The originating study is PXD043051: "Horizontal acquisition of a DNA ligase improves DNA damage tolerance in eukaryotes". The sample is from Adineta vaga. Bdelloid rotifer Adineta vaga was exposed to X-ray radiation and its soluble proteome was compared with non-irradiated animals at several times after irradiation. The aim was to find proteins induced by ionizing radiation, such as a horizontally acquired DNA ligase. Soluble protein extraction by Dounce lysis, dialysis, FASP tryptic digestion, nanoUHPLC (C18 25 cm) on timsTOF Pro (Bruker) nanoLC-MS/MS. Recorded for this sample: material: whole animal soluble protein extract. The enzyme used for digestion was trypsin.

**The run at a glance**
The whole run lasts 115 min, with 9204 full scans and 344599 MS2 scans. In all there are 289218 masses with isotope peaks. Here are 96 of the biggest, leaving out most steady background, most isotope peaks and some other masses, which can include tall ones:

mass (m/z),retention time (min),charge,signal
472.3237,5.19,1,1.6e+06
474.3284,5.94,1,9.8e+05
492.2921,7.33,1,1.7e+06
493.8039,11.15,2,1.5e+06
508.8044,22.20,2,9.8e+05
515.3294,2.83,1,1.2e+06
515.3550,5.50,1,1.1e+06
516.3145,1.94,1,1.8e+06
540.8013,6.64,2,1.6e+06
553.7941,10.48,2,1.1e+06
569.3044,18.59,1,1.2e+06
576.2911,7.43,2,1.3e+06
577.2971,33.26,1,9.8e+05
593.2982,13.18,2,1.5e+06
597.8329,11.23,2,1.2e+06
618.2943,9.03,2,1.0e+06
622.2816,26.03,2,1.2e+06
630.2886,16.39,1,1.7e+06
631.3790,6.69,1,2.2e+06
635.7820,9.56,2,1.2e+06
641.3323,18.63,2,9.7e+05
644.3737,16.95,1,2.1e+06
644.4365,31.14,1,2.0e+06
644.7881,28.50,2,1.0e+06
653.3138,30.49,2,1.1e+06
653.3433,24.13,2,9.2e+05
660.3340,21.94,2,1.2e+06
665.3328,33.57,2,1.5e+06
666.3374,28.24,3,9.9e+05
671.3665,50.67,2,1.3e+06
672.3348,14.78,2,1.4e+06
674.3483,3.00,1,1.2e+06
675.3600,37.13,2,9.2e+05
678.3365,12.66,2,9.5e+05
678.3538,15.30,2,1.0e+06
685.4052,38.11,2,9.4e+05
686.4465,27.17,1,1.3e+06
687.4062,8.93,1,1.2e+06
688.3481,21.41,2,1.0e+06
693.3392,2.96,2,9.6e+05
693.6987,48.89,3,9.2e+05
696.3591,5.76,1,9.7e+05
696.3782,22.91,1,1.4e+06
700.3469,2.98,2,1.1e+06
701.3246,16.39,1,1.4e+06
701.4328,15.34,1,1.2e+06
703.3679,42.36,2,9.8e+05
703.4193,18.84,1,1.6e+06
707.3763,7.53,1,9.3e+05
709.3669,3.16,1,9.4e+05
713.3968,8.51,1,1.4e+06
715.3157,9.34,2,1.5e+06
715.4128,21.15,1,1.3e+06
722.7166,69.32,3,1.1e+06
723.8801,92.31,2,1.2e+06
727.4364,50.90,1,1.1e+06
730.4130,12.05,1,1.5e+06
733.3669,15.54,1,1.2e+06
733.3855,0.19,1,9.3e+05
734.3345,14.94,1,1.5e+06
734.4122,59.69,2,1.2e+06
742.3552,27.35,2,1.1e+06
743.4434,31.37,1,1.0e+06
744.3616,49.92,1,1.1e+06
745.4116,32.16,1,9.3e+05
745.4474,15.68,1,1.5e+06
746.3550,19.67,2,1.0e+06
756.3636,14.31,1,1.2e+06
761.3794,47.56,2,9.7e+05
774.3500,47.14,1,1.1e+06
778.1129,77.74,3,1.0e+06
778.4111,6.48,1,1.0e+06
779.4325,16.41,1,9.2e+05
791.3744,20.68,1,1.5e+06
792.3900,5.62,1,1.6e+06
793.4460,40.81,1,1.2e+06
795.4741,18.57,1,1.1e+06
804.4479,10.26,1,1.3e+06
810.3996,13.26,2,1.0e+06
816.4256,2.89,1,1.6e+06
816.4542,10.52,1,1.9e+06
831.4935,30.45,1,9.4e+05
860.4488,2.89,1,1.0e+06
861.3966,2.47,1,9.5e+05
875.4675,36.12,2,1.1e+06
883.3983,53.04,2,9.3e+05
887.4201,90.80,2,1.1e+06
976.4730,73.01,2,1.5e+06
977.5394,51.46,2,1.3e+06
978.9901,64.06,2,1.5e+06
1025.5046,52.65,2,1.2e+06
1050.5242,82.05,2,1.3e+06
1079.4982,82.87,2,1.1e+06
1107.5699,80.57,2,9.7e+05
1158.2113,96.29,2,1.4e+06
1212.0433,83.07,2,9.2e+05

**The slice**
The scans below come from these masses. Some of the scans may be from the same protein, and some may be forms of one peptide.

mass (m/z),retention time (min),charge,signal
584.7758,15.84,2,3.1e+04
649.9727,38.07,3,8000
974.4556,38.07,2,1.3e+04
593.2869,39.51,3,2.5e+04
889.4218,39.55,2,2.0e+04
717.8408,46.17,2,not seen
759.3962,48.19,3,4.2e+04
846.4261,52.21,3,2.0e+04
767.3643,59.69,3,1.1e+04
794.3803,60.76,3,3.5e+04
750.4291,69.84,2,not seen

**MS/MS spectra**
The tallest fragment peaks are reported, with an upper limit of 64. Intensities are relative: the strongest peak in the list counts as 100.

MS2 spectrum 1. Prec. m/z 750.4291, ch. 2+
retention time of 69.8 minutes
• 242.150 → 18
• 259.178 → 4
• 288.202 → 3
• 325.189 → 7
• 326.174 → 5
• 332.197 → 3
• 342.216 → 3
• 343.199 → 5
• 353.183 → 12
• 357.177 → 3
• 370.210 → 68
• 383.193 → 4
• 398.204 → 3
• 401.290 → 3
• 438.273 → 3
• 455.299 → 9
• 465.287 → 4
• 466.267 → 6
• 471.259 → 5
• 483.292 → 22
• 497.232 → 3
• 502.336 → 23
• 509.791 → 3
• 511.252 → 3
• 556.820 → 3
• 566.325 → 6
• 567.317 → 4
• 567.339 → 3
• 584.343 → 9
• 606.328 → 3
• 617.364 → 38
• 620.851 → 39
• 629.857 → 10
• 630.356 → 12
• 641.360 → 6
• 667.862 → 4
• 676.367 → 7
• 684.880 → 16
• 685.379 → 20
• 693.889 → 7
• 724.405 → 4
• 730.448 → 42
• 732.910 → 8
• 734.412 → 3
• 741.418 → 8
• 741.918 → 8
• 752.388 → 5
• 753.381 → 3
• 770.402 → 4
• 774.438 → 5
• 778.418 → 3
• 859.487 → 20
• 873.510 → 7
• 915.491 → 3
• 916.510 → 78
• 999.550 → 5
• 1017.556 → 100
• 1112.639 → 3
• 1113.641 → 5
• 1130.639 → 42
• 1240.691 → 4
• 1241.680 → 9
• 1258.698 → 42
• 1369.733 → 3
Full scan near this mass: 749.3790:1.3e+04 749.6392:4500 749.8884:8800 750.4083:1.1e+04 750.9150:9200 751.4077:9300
Labelled peaks:
288.202,y2
401.290,y3
502.336,y4
617.364,y5
730.448,y6
859.487,y7
916.510,y8
1017.556,y9
1130.639,y10
1258.698,y11
629.857,y11 2+
693.889,y12 2+
242.150,b2
370.210,b3
483.292,b4
584.343,b5
641.360,b6
770.402,b7
999.550,y9-H2O
1112.639,y10-H2O
556.820,y10-H2O 2+
1240.691,y11-H2O
1241.680,y11-NH3
620.851,y11-H2O 2+
1369.733,y12-NH3
684.880,y12-H2O 2+
685.379,y12-NH3 2+
353.183,b3-NH3
465.287,b4-H2O
466.267,b4-NH3
566.325,b5-H2O
567.317,b5-NH3
752.388,b7-H2O
753.381,b7-NH3
342.216,a3
455.299,a4
741.418,precursor-H2O 2+
741.918,precursor-NH3 2+
325.189,int. QLT-H2O
343.199,int. QLT
471.259,int. QQLT
630.356,y11 2+ isotope
Rank 1: IQQLTGEIDTILR - 99%

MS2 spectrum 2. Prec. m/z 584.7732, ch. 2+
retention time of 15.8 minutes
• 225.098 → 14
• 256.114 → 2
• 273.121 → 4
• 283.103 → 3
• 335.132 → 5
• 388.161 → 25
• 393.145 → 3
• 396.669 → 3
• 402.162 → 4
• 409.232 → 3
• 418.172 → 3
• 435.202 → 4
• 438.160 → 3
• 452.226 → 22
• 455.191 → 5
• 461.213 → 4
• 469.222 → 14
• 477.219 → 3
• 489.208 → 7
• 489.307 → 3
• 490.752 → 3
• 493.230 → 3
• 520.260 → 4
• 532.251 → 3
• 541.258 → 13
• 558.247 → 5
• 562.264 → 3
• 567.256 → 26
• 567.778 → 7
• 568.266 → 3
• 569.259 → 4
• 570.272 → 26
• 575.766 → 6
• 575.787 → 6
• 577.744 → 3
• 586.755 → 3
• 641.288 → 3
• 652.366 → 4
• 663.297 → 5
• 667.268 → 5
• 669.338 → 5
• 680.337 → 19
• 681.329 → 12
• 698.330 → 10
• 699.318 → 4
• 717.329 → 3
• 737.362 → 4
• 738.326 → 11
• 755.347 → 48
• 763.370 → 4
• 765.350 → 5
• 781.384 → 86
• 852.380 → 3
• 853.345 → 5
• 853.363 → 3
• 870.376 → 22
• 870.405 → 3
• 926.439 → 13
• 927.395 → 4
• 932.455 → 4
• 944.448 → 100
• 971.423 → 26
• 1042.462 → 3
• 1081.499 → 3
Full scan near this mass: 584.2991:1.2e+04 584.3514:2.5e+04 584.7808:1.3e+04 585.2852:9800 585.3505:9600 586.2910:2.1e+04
Labelled peaks:
452.226,y3
567.256,y4
680.337,y5
781.384,y6
944.448,y7
1081.499,y8
541.258,y8 2+
225.098,b2
388.161,b3
489.208,b4
717.329,b6
435.202,y3-NH3
763.370,y6-H2O
926.439,y7-H2O
532.251,y8-H2O 2+
699.318,b6-H2O
461.213,a4
575.766,precursor-H2O 2+
493.230,int. YTID
Rank 1: SHYTIDNYR - 99%

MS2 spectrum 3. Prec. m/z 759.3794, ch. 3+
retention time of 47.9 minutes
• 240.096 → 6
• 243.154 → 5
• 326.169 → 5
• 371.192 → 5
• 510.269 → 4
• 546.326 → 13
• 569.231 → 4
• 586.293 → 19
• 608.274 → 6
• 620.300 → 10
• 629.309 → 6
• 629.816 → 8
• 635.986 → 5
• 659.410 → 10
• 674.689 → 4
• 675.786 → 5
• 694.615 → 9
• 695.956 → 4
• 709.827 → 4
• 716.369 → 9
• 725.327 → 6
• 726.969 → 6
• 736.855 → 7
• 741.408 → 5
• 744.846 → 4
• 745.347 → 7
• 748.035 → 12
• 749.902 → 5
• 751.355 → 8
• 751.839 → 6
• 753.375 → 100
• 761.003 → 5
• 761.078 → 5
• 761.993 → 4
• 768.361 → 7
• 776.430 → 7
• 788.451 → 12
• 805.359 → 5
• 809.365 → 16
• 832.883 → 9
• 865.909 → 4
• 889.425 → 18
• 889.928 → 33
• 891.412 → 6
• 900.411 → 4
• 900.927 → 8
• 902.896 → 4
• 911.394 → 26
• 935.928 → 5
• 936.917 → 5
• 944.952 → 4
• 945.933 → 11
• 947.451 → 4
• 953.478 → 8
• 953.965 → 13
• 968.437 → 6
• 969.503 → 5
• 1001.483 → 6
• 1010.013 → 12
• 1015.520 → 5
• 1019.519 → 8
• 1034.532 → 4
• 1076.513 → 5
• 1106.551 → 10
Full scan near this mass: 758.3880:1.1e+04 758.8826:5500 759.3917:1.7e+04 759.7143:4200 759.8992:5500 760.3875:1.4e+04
Labelled peaks:
546.326,y5
659.410,y6
788.451,y7
1019.519,y9
510.269,y9 2+
1106.551,y10
768.361,y13 2+
832.883,y14 2+
889.425,y15 2+
953.478,y16 2+
635.986,y16 3+
1010.013,y17 2+
716.369,y18 3+
371.192,b3
741.408,b6
629.309,b10 2+
744.846,b12 2+
809.365,b13 2+
865.909,b14 2+
944.952,b16 2+
1001.483,b17 2+
240.096,b2-H2O
1015.520,b8-H2O
620.300,b10-H2O 2+
900.411,b15-H2O 2+
935.928,b16-H2O 2+
753.375,precursor-H2O 3+
629.816,b10 2+ isotope
745.347,b12 2+ isotope
889.928,y15 2+ isotope
Rank 1: EQLKLEYEHSC[+57.0215]AELSALQK - 99%

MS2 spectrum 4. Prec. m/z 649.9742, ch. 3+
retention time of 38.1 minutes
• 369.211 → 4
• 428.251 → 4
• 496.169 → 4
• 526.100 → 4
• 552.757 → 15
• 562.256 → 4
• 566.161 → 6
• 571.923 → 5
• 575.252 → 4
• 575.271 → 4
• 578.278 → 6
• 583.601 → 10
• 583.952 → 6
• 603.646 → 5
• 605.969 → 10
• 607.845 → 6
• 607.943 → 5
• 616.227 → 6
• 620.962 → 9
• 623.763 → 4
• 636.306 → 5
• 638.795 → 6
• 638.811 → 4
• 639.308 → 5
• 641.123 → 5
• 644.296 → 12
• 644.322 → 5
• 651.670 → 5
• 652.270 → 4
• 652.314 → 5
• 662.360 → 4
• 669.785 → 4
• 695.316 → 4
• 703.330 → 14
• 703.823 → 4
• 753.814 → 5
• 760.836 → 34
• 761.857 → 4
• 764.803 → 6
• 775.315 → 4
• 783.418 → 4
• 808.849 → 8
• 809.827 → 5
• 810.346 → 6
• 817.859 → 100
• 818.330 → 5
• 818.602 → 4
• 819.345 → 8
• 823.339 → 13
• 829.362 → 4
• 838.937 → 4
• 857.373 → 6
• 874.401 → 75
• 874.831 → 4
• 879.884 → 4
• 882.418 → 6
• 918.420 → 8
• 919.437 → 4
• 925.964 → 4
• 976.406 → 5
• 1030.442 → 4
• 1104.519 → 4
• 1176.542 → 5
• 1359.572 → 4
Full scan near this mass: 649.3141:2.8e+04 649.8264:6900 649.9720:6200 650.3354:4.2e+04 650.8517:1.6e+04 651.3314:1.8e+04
Labelled peaks:
918.420,y7
1104.519,y8
552.757,y8 2+
638.795,y10 2+
703.330,y11 2+
760.836,y12 2+
817.859,y13 2+
874.401,y14 2+
620.962,y15 3+
428.251,b4
808.849,y13-H2O 2+
644.296,precursor-NH3 3+
Rank 1: SLINDETAWNDRQEEK - 90%

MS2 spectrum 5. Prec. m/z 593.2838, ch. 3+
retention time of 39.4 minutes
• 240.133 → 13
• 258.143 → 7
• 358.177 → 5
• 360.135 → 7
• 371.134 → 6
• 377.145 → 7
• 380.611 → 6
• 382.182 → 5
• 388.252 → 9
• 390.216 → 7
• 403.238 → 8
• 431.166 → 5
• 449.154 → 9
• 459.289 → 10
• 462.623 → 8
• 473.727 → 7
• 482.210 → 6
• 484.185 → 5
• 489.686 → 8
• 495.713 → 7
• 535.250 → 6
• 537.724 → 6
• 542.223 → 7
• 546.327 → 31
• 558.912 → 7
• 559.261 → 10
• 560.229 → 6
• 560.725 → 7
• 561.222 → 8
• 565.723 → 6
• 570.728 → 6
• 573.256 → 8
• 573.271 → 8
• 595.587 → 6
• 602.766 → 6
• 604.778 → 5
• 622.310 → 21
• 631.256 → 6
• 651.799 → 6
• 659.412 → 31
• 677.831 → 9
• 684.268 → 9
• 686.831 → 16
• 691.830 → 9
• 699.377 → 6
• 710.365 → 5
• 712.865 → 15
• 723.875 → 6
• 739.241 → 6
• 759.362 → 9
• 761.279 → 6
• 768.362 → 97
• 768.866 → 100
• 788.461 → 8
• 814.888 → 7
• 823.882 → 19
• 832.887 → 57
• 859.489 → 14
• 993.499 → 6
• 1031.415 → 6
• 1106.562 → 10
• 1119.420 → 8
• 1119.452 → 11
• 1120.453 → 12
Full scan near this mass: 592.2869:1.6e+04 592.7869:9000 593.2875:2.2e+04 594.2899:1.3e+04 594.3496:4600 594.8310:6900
Against scan 3, the neutral mass is about 498.29 Da lighter. Recurring here: scan 3's y5, y6, y7, y10, y13 2+ and y14 2+. Shifted by that mass, divided by the ion's charge: scan 3's b13 2+ to 560.229 (b9 2+ here).
Labelled peaks:
388.252,y3
459.289,y4
546.327,y5
659.412,y6
788.461,y7
859.489,y8
1106.562,y10
622.310,y11 2+
686.831,y12 2+
768.362,y13 2+
832.887,y14 2+
535.250,b4
1119.452,b9
560.229,b9 2+
258.143,y2-NH3
677.831,y12-H2O 2+
759.362,y13-H2O 2+
823.882,y14-H2O 2+
768.866,y13 2+ isotope
1120.453,b9 isotope
Rank 1: LEYEHSC[+57.0215]AELSALQK - 99%

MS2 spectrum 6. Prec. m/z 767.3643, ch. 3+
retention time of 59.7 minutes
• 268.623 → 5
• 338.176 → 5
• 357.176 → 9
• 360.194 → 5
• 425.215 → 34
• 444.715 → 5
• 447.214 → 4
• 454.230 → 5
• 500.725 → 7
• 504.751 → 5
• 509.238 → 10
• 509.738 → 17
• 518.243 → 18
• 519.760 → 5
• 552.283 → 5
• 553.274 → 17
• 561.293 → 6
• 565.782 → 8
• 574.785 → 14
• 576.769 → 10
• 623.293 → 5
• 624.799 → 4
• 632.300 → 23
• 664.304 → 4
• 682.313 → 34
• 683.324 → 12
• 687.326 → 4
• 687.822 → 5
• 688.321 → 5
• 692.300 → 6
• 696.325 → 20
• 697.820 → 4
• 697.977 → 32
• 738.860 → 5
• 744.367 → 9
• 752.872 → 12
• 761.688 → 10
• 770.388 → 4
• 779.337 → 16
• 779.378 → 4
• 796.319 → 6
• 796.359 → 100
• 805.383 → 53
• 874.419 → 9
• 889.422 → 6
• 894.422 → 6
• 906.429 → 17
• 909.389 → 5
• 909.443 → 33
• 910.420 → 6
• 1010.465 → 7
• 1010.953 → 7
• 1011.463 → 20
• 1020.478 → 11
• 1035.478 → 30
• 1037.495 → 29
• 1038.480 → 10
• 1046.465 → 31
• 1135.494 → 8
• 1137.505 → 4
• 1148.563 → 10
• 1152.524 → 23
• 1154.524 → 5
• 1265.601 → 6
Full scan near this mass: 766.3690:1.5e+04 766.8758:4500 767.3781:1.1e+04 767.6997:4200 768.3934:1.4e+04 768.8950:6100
Labelled peaks: -
Rank 1: unknown

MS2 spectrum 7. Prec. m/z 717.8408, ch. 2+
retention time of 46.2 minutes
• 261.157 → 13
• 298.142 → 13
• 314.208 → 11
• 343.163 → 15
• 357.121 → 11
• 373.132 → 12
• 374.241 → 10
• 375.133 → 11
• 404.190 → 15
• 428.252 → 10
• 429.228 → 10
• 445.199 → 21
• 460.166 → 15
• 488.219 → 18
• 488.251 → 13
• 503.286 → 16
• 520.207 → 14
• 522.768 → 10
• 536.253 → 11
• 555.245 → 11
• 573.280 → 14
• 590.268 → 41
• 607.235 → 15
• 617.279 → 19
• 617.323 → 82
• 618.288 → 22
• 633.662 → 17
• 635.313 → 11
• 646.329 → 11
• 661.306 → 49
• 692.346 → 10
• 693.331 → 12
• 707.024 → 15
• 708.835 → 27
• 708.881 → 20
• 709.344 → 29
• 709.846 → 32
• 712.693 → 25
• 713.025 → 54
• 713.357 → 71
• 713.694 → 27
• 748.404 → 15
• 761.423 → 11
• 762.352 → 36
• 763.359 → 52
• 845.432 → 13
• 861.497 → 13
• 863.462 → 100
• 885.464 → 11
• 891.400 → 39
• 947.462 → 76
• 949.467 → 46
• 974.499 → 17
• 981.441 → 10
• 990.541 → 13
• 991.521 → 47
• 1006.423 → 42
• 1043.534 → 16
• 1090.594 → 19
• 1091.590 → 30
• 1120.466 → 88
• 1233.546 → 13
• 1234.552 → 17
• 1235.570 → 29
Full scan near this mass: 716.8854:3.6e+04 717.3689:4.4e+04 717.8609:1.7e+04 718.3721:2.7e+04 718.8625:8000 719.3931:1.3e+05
Labelled peaks:
404.190,y3
590.268,y4
661.306,y5
762.352,y6
891.400,y7
1006.423,y8
1120.466,y9
1233.546,y10
617.279,y10 2+
314.208,b3
428.252,b4
343.163,int. IND
460.166,int. NDET
763.359,y6 isotope
1234.552,y10 isotope
Rank 1: SLINDETAWNDR isolated at M+1 - 99%

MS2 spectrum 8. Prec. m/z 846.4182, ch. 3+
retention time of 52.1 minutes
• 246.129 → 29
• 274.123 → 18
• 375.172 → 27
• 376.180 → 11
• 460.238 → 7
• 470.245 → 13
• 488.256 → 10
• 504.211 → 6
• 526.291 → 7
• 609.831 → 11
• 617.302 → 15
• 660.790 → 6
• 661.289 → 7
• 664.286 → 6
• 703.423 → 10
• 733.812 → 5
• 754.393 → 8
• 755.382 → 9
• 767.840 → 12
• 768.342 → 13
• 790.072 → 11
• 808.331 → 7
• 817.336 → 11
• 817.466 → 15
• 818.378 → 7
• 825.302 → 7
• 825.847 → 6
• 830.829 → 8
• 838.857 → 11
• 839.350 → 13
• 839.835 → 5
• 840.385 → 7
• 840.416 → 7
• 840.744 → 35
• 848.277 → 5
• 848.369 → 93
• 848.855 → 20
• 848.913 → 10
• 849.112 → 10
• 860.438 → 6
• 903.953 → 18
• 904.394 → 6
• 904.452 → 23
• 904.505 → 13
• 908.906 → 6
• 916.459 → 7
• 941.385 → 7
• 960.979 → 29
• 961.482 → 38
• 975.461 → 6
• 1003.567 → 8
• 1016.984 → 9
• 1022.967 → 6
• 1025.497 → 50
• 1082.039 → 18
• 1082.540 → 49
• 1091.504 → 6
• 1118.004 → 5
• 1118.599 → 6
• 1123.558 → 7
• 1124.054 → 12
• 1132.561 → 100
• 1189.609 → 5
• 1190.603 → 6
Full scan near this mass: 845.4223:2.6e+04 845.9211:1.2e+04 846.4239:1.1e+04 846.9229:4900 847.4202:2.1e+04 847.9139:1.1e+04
Labelled peaks:
703.423,y5
817.466,y6
904.505,y7
1003.567,y8
1118.599,y9
860.438,y15 2+
903.953,y16 2+
960.979,y17 2+
1025.497,y18 2+
1082.039,y19 2+
1132.561,y20 2+
755.382,y20 3+
274.123,b2
375.172,b3
488.256,b4
617.302,b5
818.378,b7
660.790,b12 2+
767.840,b14 2+
1118.004,b20 2+
1016.984,y18-NH3 2+
1123.558,y20-H2O 2+
1124.054,y20-NH3 2+
470.245,b4-H2O
908.906,b17-H2O 2+
246.129,a2
840.416,precursor-H2O 3+
840.744,precursor-NH3 3+
661.289,b12 2+ isotope
768.342,b14 2+ isotope
904.452,y16 2+ isotope
961.482,y17 2+ isotope
Rank 1: C[+57.0215]ITLENSSGDKDVDVSNWTLKR - 99%

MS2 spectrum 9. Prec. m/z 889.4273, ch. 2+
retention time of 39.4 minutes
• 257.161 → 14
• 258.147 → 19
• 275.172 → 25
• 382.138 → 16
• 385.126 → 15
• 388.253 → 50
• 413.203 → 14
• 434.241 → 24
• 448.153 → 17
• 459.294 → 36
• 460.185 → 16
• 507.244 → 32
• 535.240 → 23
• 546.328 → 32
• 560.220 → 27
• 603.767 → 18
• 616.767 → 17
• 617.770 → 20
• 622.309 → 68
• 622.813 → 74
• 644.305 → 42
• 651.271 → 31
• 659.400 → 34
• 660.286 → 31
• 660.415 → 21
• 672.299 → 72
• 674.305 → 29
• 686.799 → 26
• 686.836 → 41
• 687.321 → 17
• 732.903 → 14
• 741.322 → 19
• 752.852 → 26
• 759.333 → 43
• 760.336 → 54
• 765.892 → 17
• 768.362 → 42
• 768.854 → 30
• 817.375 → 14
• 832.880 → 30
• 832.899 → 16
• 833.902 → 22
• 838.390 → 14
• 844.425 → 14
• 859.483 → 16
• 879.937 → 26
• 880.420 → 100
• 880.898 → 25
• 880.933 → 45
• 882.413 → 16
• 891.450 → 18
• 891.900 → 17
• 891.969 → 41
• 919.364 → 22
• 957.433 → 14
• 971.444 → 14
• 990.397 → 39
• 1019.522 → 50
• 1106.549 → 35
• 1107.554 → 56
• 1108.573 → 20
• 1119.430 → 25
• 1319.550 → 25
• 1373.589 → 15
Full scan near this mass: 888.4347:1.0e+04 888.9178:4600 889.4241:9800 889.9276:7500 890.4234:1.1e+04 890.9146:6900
The same neutral mass as scan 5, at another charge and at about the same time. Recurring here: that scan's y5, y6, y8, y10, y11 2+, y12 2+, y13 2+ and y14 2+.
Labelled peaks:
275.172,y2
388.253,y3
459.294,y4
546.328,y5
659.400,y6
859.483,y8
1019.522,y9
1106.549,y10
622.309,y11 2+
686.836,y12 2+
768.362,y13 2+
832.880,y14 2+
535.240,b4
672.299,b5
759.333,b6
919.364,b7
460.185,b7 2+
990.397,b8
1119.430,b9
560.220,b9 2+
616.767,b10 2+
1319.550,b11
660.286,b11 2+
257.161,y2-H2O
258.147,y2-NH3
741.322,b6-H2O
651.271,b11-H2O 2+
686.799,b12-H2O 2+
507.244,a4
644.305,a5
880.420,precursor-H2O 2+
880.898,precursor-NH3 2+
448.153,int. SC[+57.0215]AE
622.813,y11 2+ isotope
Rank 1: LEYEHSC[+57.0215]AELSALQK - 99%

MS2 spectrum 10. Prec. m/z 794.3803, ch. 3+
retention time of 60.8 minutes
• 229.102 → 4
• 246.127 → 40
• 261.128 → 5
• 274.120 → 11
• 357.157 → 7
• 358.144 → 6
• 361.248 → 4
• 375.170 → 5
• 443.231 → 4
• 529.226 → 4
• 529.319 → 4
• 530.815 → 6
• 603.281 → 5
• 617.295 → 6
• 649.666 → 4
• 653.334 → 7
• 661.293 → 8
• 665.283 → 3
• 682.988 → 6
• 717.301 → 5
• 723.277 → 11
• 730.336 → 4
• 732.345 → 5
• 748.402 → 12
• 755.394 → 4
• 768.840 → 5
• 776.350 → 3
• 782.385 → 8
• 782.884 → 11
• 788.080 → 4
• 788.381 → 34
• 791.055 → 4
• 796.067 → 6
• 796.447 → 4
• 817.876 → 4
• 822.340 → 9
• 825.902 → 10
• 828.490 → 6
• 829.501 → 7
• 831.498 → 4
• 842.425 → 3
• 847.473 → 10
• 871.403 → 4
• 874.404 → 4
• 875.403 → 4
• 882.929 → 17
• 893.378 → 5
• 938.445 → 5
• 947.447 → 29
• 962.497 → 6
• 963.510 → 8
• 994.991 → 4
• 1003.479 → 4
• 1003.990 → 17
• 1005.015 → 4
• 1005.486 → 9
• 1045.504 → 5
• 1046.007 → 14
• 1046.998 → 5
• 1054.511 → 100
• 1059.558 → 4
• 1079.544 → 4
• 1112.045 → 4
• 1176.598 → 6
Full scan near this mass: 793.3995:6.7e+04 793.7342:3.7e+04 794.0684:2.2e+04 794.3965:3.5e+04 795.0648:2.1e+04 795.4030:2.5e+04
Relative to scan 8, this peptide measures about 156.11 Da lighter. Recurring here: that scan's b2, b3 and b5. Moved by the same mass, divided by the ion's charge: scan 8's y7 to 748.402 (y6 here), y8 to 847.473 (y7 here), y9 to 962.497 (y8 here), y15 2+ to 782.385 (y14 2+ here), y16 2+ to 825.902 (y15 2+ here).
Labelled peaks:
361.248,y3
748.402,y6
847.473,y7
962.497,y8
1176.598,y10
782.385,y14 2+
825.902,y15 2+
882.929,y16 2+
947.447,y17 2+
1003.990,y18 2+
1054.511,y19 2+
274.120,b2
375.170,b3
617.295,b5
603.281,b11 2+
529.319,y4-H2O
874.404,y16-NH3 2+
938.445,y17-H2O 2+
994.991,y18-H2O 2+
1045.504,y19-H2O 2+
1046.007,y19-NH3 2+
357.157,b3-H2O
246.127,a2
788.381,precursor-H2O 3+
782.884,y14 2+ isotope
Rank 1: C[+57.0215]ITLENSSGDKDVDVSNWTLK - 99%

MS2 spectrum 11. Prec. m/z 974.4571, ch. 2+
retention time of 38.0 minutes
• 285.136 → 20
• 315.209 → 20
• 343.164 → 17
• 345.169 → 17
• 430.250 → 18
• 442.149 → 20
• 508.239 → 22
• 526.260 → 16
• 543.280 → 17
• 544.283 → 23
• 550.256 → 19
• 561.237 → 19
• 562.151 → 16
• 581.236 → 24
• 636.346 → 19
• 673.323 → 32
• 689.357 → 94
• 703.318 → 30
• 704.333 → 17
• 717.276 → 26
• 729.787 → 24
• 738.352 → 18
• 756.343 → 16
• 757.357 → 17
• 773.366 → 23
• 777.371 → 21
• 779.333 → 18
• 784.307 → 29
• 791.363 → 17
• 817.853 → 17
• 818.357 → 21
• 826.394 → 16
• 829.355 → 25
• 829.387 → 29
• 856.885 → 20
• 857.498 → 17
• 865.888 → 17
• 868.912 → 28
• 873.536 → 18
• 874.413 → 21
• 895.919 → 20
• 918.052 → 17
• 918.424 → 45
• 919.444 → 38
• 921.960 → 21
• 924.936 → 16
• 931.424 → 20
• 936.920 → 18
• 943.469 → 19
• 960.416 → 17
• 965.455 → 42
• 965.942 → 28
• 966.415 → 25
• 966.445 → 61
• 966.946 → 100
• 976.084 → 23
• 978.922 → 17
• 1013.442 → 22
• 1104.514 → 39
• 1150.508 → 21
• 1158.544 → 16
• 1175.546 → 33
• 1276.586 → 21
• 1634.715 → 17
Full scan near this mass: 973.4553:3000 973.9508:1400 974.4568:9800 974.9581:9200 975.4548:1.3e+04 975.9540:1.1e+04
The same neutral mass as scan 4, at another charge and at about the same time. Recurring here: that scan's y7, y8, y11 2+, y13 2+ and y14 2+.
Labelled peaks:
689.357,y5
918.424,y7
1104.514,y8
1175.546,y9
1276.586,y10
703.318,y11 2+
1634.715,y13
817.853,y13 2+
874.413,y14 2+
543.280,b5
773.366,b7
865.888,y14-NH3 2+
526.260,b5-NH3
756.343,b7-NH3
826.394,b8-H2O
1013.442,b9-NH3
965.455,precursor-H2O 2+
965.942,precursor-NH3 2+
343.164,int. IND
818.357,y13 2+ isotope
966.445,precursor-NH3 2+ isotope
966.946,precursor-NH3 2+ 2nd isotope
Rank 1: SLINDETAWNDRQEEK - 99%

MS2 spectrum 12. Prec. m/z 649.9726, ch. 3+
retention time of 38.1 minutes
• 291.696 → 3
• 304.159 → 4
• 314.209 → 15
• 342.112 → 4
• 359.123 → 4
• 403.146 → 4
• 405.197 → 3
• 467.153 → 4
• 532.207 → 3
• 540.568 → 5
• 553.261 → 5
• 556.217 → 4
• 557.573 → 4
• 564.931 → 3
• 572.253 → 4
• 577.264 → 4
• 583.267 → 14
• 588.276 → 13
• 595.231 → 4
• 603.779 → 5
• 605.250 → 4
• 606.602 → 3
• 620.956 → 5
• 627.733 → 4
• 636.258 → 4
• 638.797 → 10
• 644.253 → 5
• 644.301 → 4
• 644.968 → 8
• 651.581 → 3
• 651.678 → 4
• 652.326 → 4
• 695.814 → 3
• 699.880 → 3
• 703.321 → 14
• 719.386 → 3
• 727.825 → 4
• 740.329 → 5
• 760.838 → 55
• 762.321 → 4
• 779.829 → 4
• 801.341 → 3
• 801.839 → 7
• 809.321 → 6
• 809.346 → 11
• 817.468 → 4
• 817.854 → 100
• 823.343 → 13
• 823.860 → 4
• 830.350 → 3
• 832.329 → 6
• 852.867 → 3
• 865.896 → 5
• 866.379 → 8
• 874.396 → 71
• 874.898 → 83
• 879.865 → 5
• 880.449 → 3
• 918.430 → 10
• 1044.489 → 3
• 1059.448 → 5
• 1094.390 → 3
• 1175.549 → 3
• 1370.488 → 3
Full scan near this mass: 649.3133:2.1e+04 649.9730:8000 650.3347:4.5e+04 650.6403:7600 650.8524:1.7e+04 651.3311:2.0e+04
The same neutral mass as scan 11, in a different charge state and at about the same time. Recurring here: scan 11's y7, y9, y11 2+, y13 2+ and y14 2+.
Labelled peaks:
405.197,y3
918.430,y7
1175.549,y9
588.276,y9 2+
638.797,y10 2+
703.321,y11 2+
760.838,y12 2+
817.854,y13 2+
874.396,y14 2+
583.267,y14 3+
314.209,b3
809.346,y13-NH3 2+
865.896,y14-NH3 2+
644.301,precursor-NH3 3+
874.898,y14 2+ isotope
Rank 1: SLINDETAWNDRQEEK - 99%

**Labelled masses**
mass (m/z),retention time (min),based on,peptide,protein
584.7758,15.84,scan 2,SHYTIDNYR,Uncharacterized protein (A0A813TUV1)
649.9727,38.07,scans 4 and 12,SLINDETAWNDRQEEK,Uncharacterized protein (A0A813TUV1)
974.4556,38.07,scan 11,SLINDETAWNDRQEEK,Uncharacterized protein (A0A813TUV1)
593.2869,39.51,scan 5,LEYEHSC[+57.0215]AELSALQK,Uncharacterized protein (A0A813TUV1)
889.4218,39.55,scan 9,LEYEHSC[+57.0215]AELSALQK,Uncharacterized protein (A0A813TUV1)
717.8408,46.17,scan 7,SLINDETAWNDR isolated at M+1,Uncharacterized protein (A0A813TUV1)
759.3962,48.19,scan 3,EQLKLEYEHSC[+57.0215]AELSALQK,Uncharacterized protein (A0A813TUV1)
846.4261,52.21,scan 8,C[+57.0215]ITLENSSGDKDVDVSNWTLKR,a variant or close relative of Uncharacterized protein (A0A813TUV1)
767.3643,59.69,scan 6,unassigned,-
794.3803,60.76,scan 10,C[+57.0215]ITLENSSGDKDVDVSNWTLK,a variant or close relative of Uncharacterized protein (A0A813TUV1)
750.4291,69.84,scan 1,IQQLTGEIDTILR,a variant or close relative of Uncharacterized protein (A0A813TUV1)

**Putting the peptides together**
- Scans 1, 2, 3, 4, 5, 7, 8, 9, 10, 11 and 12: 8 peptides of Uncharacterized protein (QVE165_LOCUS4864, A0A813TUV1, Adineta steineri) or of its close relatives.